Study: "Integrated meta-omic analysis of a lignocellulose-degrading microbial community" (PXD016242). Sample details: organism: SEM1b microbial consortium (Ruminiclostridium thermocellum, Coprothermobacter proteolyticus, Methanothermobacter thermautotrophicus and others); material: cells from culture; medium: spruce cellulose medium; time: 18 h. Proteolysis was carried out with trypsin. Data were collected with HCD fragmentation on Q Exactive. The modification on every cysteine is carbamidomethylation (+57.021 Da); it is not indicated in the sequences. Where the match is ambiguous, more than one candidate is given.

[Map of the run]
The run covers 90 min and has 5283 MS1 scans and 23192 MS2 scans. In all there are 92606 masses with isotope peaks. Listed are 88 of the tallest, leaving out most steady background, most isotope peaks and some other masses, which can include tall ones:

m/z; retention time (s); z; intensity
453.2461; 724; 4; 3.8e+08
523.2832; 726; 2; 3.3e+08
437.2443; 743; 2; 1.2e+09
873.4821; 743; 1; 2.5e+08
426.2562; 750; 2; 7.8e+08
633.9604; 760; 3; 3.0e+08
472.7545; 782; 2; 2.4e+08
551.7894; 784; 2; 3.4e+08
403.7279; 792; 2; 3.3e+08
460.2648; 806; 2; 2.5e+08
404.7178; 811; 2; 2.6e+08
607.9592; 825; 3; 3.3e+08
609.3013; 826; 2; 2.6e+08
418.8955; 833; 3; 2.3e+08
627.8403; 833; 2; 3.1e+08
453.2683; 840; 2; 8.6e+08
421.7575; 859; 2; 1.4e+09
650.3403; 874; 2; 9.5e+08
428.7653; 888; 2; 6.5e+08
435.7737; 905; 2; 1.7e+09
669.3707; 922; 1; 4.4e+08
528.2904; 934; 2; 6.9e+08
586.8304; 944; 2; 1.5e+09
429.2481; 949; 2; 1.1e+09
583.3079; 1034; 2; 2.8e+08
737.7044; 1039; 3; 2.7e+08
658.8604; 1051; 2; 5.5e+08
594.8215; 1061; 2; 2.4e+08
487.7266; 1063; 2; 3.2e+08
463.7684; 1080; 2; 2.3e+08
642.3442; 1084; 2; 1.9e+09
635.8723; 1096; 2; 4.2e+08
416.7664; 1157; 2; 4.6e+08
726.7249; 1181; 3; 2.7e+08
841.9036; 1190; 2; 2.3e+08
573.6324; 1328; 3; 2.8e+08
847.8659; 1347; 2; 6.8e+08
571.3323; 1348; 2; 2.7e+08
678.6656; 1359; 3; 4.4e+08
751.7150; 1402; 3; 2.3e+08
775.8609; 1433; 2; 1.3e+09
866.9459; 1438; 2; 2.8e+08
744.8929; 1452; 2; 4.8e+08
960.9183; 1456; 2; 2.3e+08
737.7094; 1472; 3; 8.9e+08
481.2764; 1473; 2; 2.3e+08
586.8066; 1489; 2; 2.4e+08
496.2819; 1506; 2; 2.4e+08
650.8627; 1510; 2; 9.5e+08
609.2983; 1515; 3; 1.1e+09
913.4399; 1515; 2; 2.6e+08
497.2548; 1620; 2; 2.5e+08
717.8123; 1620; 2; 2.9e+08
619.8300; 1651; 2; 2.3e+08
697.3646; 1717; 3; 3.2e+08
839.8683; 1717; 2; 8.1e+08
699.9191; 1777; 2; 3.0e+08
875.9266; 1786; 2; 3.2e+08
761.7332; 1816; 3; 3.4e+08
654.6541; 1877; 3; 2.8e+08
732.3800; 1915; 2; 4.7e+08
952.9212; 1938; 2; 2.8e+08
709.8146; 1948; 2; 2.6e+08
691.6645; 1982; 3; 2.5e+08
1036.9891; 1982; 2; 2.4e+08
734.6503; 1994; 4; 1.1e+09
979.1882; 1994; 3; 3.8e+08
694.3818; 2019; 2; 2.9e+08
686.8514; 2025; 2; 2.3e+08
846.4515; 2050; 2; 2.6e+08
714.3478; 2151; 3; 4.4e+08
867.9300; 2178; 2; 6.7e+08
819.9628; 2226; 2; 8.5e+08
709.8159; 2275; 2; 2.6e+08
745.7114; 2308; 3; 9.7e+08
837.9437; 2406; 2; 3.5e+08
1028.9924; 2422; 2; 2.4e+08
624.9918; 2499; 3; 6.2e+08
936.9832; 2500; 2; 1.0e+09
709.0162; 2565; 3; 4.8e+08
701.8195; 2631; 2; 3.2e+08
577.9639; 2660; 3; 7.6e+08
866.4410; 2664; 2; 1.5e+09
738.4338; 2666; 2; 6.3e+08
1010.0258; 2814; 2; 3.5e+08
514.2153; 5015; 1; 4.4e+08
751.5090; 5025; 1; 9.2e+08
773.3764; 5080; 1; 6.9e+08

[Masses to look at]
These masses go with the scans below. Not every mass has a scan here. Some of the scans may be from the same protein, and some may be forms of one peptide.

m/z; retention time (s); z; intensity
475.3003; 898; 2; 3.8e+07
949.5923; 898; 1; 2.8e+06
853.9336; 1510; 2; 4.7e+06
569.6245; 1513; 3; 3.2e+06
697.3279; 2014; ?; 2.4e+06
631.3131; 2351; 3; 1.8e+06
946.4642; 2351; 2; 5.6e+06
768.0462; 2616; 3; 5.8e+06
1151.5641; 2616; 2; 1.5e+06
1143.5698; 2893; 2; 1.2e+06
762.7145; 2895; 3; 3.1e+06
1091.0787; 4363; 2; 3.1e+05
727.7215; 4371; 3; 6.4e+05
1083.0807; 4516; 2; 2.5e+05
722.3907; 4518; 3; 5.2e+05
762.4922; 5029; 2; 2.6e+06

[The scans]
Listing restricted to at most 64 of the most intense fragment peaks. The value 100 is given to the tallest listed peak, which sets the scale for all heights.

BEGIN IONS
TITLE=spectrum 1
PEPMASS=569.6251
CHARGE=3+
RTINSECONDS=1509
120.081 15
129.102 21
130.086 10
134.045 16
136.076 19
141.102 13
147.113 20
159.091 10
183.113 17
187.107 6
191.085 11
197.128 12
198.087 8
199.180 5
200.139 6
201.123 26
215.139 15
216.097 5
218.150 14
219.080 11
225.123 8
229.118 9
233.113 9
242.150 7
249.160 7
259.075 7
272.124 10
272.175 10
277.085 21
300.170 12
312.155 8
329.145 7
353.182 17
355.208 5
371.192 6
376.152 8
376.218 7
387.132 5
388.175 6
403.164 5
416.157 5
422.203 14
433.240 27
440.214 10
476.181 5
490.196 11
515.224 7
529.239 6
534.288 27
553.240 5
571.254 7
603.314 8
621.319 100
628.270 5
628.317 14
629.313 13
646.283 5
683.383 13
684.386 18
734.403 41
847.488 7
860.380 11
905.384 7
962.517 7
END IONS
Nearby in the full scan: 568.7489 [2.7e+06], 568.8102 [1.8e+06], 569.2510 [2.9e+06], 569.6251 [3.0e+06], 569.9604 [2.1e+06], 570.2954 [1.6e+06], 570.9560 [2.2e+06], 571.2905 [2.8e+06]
Peaks accounted for: 147.113 y1; 218.150 y2; 376.218 y4; 433.240 y5; 534.288 y6; 621.319 y7; 734.403 y8; 847.488 y9; 962.517 y10; 371.192 b3; 646.283 b6; 860.380 b8; 129.102 y1-H2O; 130.086 y1-NH3; 200.139 y2-H2O; 201.123 y2-NH3; 603.314 y7-H2O; 225.123 b2-H2O; 353.182 b3-H2O; 440.214 b4-H2O; 571.254 b5-H2O; 628.270 b6-H2O; 215.139 a2; 191.085 int SM-CO; 198.087 int QS-H2O; 216.097 int QS; 219.080 int SM; 229.118 int DI; 242.150 int LQ; 272.124 int GVD; 403.164 int MGVD
Best hit: ELQSMGVDIISTGGTAK, probability 99%
Protein: Bifunctional purine biosynthesis protein PurH (purH, A3DEU9, Acetivibrio thermocellus)

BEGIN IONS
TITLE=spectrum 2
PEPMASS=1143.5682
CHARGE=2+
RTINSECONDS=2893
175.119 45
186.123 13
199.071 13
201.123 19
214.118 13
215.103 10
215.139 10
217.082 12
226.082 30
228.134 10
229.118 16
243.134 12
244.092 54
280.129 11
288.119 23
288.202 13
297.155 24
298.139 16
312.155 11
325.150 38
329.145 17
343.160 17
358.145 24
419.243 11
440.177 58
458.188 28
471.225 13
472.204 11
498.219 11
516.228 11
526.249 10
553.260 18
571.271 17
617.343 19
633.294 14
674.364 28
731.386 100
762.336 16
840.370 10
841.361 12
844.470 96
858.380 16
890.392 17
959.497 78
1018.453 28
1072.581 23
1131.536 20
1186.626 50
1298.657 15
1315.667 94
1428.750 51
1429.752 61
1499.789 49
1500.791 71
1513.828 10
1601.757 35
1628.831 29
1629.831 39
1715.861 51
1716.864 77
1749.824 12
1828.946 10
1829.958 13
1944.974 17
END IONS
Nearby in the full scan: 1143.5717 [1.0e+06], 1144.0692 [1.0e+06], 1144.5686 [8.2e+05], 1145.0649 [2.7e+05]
Peaks accounted for: 175.119 y1; 288.202 y2; 419.243 y3; 617.343 y5; 674.364 y6; 731.386 y7; 844.470 y8; 959.497 y9; 1072.581 y10; 1186.626 y11; 1315.667 y12; 1428.750 y13; 1499.789 y14; 1628.831 y15; 1715.861 y16; 1828.946 y17; 244.092 b2; 343.160 b3; 458.188 b4; 571.271 b5; 858.380 b8; 226.082 b2-H2O; 325.150 b3-H2O; 440.177 b4-H2O; 553.260 b5-H2O; 840.370 b8-H2O; 841.361 b8-NH3; 1749.824 b17-NH3; 186.123 int NV-CO; 199.071 int SE-H2O; 201.123 int LS; 214.118 int NV; 215.103 int VD; 215.139 int IE-CO; 217.082 int SE; 228.134 int NI; 229.118 int DL; 243.134 int IE; 288.119 int SEA; 329.145 int NVD; 472.204 int ENID; 1429.752 y13 isotope; 1500.791 y14 isotope; 1629.831 y15 isotope; 1716.864 y16 isotope; 1829.958 y17 isotope
Best hit: ENVDLSEAIENIDIGGPTMIR, probability 99%
Protein: Bifunctional purine biosynthesis protein PurH (purH, A3DEU9, Acetivibrio thermocellus)

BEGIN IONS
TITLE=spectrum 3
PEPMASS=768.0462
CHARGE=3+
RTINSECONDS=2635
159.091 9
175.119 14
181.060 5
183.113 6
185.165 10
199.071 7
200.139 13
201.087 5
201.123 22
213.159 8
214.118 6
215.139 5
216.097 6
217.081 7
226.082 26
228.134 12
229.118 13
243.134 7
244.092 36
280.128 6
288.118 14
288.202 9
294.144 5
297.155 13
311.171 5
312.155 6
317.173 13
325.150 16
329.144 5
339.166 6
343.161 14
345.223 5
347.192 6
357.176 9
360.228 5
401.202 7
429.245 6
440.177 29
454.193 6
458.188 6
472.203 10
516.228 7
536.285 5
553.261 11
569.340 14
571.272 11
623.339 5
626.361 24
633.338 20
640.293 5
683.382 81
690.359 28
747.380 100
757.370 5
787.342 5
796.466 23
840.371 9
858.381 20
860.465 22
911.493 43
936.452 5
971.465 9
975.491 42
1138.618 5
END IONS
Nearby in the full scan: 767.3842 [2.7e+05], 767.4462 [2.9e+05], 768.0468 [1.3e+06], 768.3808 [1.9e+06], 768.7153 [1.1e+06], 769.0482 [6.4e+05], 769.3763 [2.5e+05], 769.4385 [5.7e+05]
Against scan 2, the neutral mass is about 15.99 Da heavier. Recurring here: scan 2's b2, b3, b4, b5, b8, y1 and y2. Shifted by that mass: scan 2's y5 to 633.338, y6 to 690.359, y7 to 747.380, y8 to 860.465, y9 to 975.491.
Peaks accounted for: 175.119 y1; 288.202 y2; 536.285 y4; 633.338 y5; 317.173 y5(2+); 690.359 y6; 747.380 y7; 860.465 y8; 975.491 y9; 244.092 b2; 343.161 b3; 458.188 b4; 571.272 b5; 787.342 b7; 858.381 b8; 971.465 b9; 569.340 y5-CH4SO; 626.361 y6-CH4SO; 683.382 y7-CH4SO; 796.466 y8-CH4SO; 911.493 y9-CH4SO; 1138.618 y11-CH4SO; 226.082 b2-H2O; 325.150 b3-H2O; 440.177 b4-H2O; 553.261 b5-H2O; 640.293 b6-H2O; 840.371 b8-H2O; 216.097 a2; 183.113 int LS-H2O; 199.071 int SE-H2O; 200.139 int NI-CO; 201.087 int EA; 201.123 int LS; 214.118 int NV; 215.139 int IE-CO; 217.081 int SE; 228.134 int NI; 229.118 int DL; 243.134 int IE; 288.118 int SEA; 329.144 int NVD; 339.166 int IEN-H2O; 357.176 int IEN; 401.202 int LSEA; 472.203 int ENID
Best hit: ENVDLSEAIENIDIGGPTM[+15.9949]IR, probability 99%
Protein: Bifunctional purine biosynthesis protein PurH (purH, A3DEU9, Acetivibrio thermocellus)

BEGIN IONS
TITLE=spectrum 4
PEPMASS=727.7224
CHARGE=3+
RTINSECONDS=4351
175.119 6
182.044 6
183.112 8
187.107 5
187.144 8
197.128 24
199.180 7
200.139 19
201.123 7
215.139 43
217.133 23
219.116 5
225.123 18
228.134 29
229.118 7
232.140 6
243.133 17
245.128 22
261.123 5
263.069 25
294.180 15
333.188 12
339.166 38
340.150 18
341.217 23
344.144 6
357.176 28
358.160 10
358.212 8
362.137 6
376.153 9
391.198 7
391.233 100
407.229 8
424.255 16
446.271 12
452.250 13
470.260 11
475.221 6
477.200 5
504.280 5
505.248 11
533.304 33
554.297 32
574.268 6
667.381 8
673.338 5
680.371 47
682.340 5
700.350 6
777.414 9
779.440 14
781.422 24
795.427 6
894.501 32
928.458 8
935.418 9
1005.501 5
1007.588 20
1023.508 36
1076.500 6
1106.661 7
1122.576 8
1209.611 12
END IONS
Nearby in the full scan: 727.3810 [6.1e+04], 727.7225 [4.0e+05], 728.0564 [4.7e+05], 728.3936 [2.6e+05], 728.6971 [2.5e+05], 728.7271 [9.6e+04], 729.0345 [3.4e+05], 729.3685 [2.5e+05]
Peaks accounted for: 294.180 y2; 391.233 y3; 554.297 y4; 667.381 y5; 781.422 y6; 894.501 y7; 1007.588 y8; 1106.661 y9; 243.133 b2; 357.176 b3; 470.260 b4; 700.350 b6; 928.458 b8; 225.123 b2-H2O; 339.166 b3-H2O; 340.150 b3-NH3; 452.250 b4-H2O; 682.340 b6-H2O; 795.427 b7-H2O; 215.139 a2; 200.139 int LN-CO; 201.123 int ID-CO; 217.133 int PF-CO; 228.134 int LN; 229.118 int ID; 245.128 int PF; 261.123 int YP; 263.069 int DM[+15.9949]; 341.217 int LNI; 362.137 int DM[+15.9949]V; 376.153 int IDM[+15.9949]; 391.198 int NLY; 475.221 int IDM[+15.9949]V; 477.200 int TIDM[+15.9949]; 504.280 int INLY
Best hit: ELNIETIDM[+15.9949]VIINLYPFK, probability 99%
Protein: Bifunctional purine biosynthesis protein PurH (purH, A3DEU9, Acetivibrio thermocellus)

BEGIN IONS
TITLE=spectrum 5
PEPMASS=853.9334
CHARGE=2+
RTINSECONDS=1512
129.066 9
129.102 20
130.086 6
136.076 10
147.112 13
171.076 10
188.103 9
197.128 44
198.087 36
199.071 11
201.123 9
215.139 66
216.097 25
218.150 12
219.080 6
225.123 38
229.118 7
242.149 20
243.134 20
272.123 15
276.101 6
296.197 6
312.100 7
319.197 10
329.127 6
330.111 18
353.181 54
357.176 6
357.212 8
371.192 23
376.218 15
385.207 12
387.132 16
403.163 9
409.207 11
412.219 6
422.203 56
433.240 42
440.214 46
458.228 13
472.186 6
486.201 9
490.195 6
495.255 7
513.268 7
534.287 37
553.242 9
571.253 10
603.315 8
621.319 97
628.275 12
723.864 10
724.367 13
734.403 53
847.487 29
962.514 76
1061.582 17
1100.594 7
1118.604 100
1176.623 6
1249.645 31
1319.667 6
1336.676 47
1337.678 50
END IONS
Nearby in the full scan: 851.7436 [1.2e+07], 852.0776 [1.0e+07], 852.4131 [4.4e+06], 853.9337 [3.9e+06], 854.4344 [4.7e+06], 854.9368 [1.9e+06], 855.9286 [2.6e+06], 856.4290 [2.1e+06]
Same neutral mass as scan 1, at another charge and at about the same time. Recurring here: that scan's y2, y4, y5, y6, y7, y8, y9 and y10.
Peaks accounted for: 147.112 y1; 218.150 y2; 319.197 y3; 376.218 y4; 433.240 y5; 534.287 y6; 621.319 y7; 734.403 y8; 847.487 y9; 962.514 y10; 1061.582 y11; 1118.604 y12; 1249.645 y13; 1336.676 y14; 243.134 b2; 371.192 b3; 458.228 b4; 129.102 y1-H2O; 130.086 y1-NH3; 201.123 y2-NH3; 1100.594 y12-H2O; 723.864 y15-H2O(2+); 225.123 b2-H2O; 353.181 b3-H2O; 440.214 b4-H2O; 571.253 b5-H2O; 628.275 b6-H2O; 215.139 a2; 188.103 int QS-CO; 198.087 int QS-H2O; 216.097 int QS; 219.080 int SM; 229.118 int DI; 242.149 int LQ; 272.123 int GVD; 276.101 int SMG; 385.207 int GVDI; 403.163 int MGVD; 724.367 y15-H2O(2+) isotope; 1337.678 y14 isotope
Best hit: ELQSMGVDIISTGGTAK, probability 99%
Protein: Bifunctional purine biosynthesis protein PurH (purH, A3DEU9, Acetivibrio thermocellus)

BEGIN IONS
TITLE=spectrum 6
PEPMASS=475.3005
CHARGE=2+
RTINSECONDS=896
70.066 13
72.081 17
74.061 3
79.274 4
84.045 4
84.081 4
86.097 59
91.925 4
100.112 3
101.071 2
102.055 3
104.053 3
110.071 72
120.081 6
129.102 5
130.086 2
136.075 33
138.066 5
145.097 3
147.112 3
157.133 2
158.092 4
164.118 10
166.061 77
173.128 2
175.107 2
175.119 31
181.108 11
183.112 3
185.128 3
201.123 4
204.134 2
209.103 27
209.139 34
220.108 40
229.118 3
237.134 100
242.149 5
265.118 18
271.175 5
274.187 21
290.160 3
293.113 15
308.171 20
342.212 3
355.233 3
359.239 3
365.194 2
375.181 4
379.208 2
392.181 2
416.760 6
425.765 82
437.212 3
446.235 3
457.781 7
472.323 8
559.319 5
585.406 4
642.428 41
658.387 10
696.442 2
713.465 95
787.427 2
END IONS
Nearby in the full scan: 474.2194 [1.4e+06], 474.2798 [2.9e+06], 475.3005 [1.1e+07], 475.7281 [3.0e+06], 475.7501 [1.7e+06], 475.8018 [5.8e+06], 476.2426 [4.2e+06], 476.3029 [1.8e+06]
Peaks accounted for: 175.119 y1; 359.239 y3; 472.323 y4; 585.406 y5; 642.428 y6; 713.465 y7; 425.765 y8(2+); 237.134 b2; 308.171 b3; 365.194 b4; 158.092 y1-NH3; 271.175 y2-NH3; 342.212 y3-NH3; 696.442 y7-NH3; 290.160 b3-H2O; 209.139 a2; 157.133 int LA-CO; 181.108 int HA-CO; 185.128 int LA; 209.103 int HA; 242.149 int AGI; 355.233 int AGIL; 379.208 int HAGI; 72.081 immonium V; 86.097 immonium L/I; 110.071 immonium H
Best hit: VHAGILAIR, probability 99%
Protein: Bifunctional purine biosynthesis protein PurH (purH, A3DEU9, Acetivibrio thermocellus)

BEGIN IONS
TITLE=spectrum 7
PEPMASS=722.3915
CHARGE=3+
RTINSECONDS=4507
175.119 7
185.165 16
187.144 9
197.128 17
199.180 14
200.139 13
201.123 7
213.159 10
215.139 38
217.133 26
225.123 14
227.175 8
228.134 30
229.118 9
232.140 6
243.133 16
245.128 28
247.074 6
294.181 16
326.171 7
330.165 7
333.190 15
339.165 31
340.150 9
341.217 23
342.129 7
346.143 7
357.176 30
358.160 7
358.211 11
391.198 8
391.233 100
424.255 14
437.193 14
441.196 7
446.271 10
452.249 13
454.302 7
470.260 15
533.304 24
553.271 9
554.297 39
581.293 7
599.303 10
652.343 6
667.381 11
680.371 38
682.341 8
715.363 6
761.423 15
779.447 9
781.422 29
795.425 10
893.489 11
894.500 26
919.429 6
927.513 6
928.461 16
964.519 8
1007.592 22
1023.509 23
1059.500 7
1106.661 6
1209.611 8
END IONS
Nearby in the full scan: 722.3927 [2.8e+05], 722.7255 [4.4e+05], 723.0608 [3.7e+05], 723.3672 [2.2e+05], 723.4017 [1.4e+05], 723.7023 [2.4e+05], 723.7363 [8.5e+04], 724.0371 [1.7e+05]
Compared with scan 4, the neutral mass is about 15.99 Da lighter. Shared peaks include that scan's y2, y3, y4, y5, y6, y7, y8 and y9.
Peaks accounted for: 294.181 y2; 391.233 y3; 554.297 y4; 667.381 y5; 781.422 y6; 894.500 y7; 1007.592 y8; 1106.661 y9; 243.133 b2; 357.176 b3; 470.260 b4; 599.303 b5; 928.461 b8; 1059.500 b9; 225.123 b2-H2O; 339.165 b3-H2O; 340.150 b3-NH3; 452.249 b4-H2O; 581.293 b5-H2O; 682.341 b6-H2O; 795.425 b7-H2O; 215.139 a2; 185.165 int VI-CO; 199.180 int II-CO; 200.139 int LN-CO; 201.123 int ID-CO; 213.159 int VI; 217.133 int PF-CO; 227.175 int II; 228.134 int LN; 229.118 int ID; 245.128 int PF; 247.074 int DM; 330.165 int TID; 341.217 int LNI; 346.143 int DMV; 391.198 int NLY; 454.302 int IINL
Best hit: ELNIETIDMVIINLYPFK, probability 99%
Protein: Bifunctional purine biosynthesis protein PurH (purH, A3DEU9, Acetivibrio thermocellus)

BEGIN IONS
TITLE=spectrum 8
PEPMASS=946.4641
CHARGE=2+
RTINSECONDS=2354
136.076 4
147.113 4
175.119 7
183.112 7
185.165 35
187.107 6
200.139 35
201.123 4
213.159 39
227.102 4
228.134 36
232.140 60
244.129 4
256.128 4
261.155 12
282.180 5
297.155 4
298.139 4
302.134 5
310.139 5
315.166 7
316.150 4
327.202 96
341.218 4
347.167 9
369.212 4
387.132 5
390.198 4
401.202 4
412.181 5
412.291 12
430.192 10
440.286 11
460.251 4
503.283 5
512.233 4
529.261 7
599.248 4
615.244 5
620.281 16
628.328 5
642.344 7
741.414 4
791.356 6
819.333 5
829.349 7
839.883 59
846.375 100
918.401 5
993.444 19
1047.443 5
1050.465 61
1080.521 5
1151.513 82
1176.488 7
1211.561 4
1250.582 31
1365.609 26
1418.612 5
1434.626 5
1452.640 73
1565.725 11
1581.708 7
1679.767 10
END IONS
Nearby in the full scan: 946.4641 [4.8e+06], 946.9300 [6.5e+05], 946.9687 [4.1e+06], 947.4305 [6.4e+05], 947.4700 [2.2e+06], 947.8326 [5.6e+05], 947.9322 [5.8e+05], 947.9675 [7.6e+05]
Peaks accounted for: 175.119 y1; 232.140 y2; 347.167 y3; 460.251 y4; 620.281 y5; 846.375 y7; 993.444 y8; 1050.465 y9; 1151.513 y10; 1250.582 y11; 1365.609 y12; 1452.640 y13; 1565.725 y14; 1679.767 y15; 213.159 b2; 327.202 b3; 440.286 b4; 642.344 b6; 741.414 b7; 829.349 y7-NH3; 1434.626 y13-H2O; 185.165 a2; 412.291 a4; 183.112 int IS-H2O; 200.139 int IN-CO; 201.123 int IS; 227.102 int PE; 228.134 int IN; 297.155 int NIS-H2O; 298.139 int ISD-H2O; 302.134 int SDV; 315.166 int NIS; 316.150 int ISD; 341.218 int INI; 387.132 int PEC; 430.192 int NISD; 615.244 int PECLD
Best hit: VINISDVTGFPECLDGR, probability 99%
Protein: Bifunctional purine biosynthesis protein PurH (purH, A3DEU9, Acetivibrio thermocellus)
Looks chimeric with: DVPPDSAMGYVEELENK, 2+, precursor 946.93. Ions: 147.113 y1; 261.155 y2; 390.198 y3; 503.283 y4; 1080.521 y9; 1211.561 y10; 1581.708 y14

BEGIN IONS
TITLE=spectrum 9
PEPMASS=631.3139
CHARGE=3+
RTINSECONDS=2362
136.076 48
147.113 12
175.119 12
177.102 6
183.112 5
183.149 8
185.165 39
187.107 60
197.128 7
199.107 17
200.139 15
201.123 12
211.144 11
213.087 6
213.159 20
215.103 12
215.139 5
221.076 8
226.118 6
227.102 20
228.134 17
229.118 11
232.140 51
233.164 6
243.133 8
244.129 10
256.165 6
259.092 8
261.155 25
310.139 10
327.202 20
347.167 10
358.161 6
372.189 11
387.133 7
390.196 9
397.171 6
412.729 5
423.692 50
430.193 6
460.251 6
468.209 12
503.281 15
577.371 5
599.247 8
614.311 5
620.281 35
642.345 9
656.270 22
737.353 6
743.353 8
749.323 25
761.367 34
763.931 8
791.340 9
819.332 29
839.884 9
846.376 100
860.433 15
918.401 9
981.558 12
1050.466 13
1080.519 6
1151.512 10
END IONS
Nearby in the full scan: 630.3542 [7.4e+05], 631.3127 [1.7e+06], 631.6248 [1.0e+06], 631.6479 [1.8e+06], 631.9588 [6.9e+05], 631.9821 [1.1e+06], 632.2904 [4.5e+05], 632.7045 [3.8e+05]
Same neutral mass as scan 8, in a different charge state and at about the same time. Shared peaks include scan 8's y1, y2, y3, y4, y5, y7, y9 and y10.
Peaks accounted for: 175.119 y1; 232.140 y2; 347.167 y3; 460.251 y4; 620.281 y5; 749.323 y6; 846.376 y7; 423.692 y7(2+); 1050.466 y9; 1151.512 y10; 213.159 b2; 327.202 b3; 642.345 b6; 185.165 a2; 387.133 int PEC; 430.193 int NISD
Best hit: VINISDVTGFPECLDGR, probability 99%
Protein: Bifunctional purine biosynthesis protein PurH (purH, A3DEU9, Acetivibrio thermocellus)

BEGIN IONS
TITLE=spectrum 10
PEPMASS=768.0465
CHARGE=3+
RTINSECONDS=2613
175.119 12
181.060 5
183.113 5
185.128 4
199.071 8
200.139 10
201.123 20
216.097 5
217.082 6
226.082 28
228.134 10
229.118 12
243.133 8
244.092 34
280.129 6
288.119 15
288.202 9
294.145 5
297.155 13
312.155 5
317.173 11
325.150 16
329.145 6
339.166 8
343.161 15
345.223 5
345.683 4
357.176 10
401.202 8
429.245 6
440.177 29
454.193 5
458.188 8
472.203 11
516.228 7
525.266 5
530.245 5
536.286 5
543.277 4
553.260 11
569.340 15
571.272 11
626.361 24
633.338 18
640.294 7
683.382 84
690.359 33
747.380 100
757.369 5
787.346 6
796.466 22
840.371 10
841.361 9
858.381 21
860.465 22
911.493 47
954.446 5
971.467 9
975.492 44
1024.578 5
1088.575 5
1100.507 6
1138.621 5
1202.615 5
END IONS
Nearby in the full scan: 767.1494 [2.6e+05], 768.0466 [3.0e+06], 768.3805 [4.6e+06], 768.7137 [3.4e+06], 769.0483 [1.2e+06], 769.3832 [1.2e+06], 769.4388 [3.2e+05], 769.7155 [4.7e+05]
The same precursor as scan 3 and at about the same time. The peaks in common include scan 3's y2, y4, y5, y5(2+), y6, y7, y8 and y9.
Peaks accounted for: 175.119 y1; 288.202 y2; 536.286 y4; 633.338 y5; 317.173 y5(2+); 690.359 y6; 345.683 y6(2+); 747.380 y7; 860.465 y8; 975.492 y9; 1088.575 y10; 1202.615 y11; 244.092 b2; 343.161 b3; 458.188 b4; 571.272 b5; 787.346 b7; 858.381 b8; 971.467 b9; 1100.507 b10; 569.340 y5-CH4SO; 626.361 y6-CH4SO; 683.382 y7-CH4SO; 796.466 y8-CH4SO; 911.493 y9-CH4SO; 1024.578 y10-CH4SO; 1138.621 y11-CH4SO; 226.082 b2-H2O; 325.150 b3-H2O; 440.177 b4-H2O; 553.260 b5-H2O; 640.294 b6-H2O; 840.371 b8-H2O; 841.361 b8-NH3; 954.446 b9-NH3; 216.097 a2; 543.277 a5; 183.113 int LS-H2O; 185.128 int AI; 199.071 int SE-H2O; 200.139 int NI-CO; 201.123 int LS; 217.082 int SE; 228.134 int NI; 229.118 int DL; 243.133 int IE; 288.119 int SEA; 329.145 int NVD; 339.166 int IEN-H2O; 357.176 int IEN; 401.202 int LSEA; 472.203 int ENID
Best hit: ENVDLSEAIENIDIGGPTM[+15.9949]IR, probability 99%
Protein: Bifunctional purine biosynthesis protein PurH (purH, A3DEU9, Acetivibrio thermocellus)

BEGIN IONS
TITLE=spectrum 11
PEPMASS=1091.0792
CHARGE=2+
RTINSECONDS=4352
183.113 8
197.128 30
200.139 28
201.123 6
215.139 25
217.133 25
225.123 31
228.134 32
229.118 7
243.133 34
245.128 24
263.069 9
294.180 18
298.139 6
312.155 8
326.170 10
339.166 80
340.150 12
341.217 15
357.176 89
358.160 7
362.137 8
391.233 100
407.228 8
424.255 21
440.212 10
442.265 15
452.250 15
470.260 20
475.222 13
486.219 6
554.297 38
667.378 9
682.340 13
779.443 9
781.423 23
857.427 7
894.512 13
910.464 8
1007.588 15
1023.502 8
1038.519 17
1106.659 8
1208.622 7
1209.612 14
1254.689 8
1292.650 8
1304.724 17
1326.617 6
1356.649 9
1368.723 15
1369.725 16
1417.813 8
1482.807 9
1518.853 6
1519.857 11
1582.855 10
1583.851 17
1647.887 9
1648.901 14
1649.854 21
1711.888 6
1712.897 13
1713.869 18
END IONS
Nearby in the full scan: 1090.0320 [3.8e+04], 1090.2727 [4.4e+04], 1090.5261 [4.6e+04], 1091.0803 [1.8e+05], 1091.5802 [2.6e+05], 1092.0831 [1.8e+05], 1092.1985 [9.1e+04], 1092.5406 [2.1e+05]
Same neutral mass as scan 4, in a different charge state and at about the same time. Shared peaks include scan 4's y2, y3, y4, y5, y6, y7, y8 and y9.
Peaks accounted for: 294.180 y2; 391.233 y3; 554.297 y4; 667.378 y5; 781.423 y6; 894.512 y7; 1007.588 y8; 1106.659 y9; 1368.723 y11; 1582.855 y13; 1711.888 y14; 243.133 b2; 357.176 b3; 470.260 b4; 1304.724 y11-CH4SO; 1417.813 y12-CH4SO; 1518.853 y13-CH4SO; 1647.887 y14-CH4SO; 225.123 b2-H2O; 339.166 b3-H2O; 340.150 b3-NH3; 452.250 b4-H2O; 682.340 b6-H2O; 215.139 a2; 442.265 a4; 200.139 int LN-CO; 201.123 int ID-CO; 217.133 int PF-CO; 228.134 int LN; 229.118 int ID; 245.128 int PF; 263.069 int DM[+15.9949]; 341.217 int LNI; 362.137 int DM[+15.9949]V; 475.222 int IDM[+15.9949]V; 1369.725 y11 isotope; 1519.857 y13-CH4SO isotope; 1583.851 y13 isotope; 1648.901 y14-CH4SO isotope; 1712.897 y14 isotope
Best hit: ELNIETIDM[+15.9949]VIINLYPFK, probability 99%
Protein: Bifunctional purine biosynthesis protein PurH (purH, A3DEU9, Acetivibrio thermocellus)

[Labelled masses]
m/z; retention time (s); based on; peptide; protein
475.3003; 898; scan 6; VHAGILAIR; purH
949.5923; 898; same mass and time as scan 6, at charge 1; VHAGILAIR; purH
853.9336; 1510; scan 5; ELQSMGVDIISTGGTAK; purH
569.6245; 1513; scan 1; ELQSMGVDIISTGGTAK; purH
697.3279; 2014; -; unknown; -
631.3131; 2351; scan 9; VINISDVTGFPECLDGR; purH
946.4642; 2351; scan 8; VINISDVTGFPECLDGR; purH
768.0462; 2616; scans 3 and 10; ENVDLSEAIENIDIGGPTM[+15.9949]IR; purH
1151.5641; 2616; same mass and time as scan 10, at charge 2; ENVDLSEAIENIDIGGPTM[+15.9949]IR; purH
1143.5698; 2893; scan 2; ENVDLSEAIENIDIGGPTMIR; purH
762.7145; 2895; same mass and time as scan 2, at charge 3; ENVDLSEAIENIDIGGPTMIR; purH
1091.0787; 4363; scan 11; ELNIETIDM[+15.9949]VIINLYPFK; purH
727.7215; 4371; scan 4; ELNIETIDM[+15.9949]VIINLYPFK; purH
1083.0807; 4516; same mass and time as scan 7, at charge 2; ELNIETIDMVIINLYPFK; purH
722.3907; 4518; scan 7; ELNIETIDMVIINLYPFK; purH
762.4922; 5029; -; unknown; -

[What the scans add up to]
- Scans 1, 2, 3, 4, 5, 6, 7, 8, 9, 10 and 11: 5 peptides of Bifunctional purine biosynthesis protein PurH (purH, A3DEU9, Acetivibrio thermocellus). These scans cover residues 21-37, 46-62, 70-78, 89-106 and 112-132 of its 514 residues.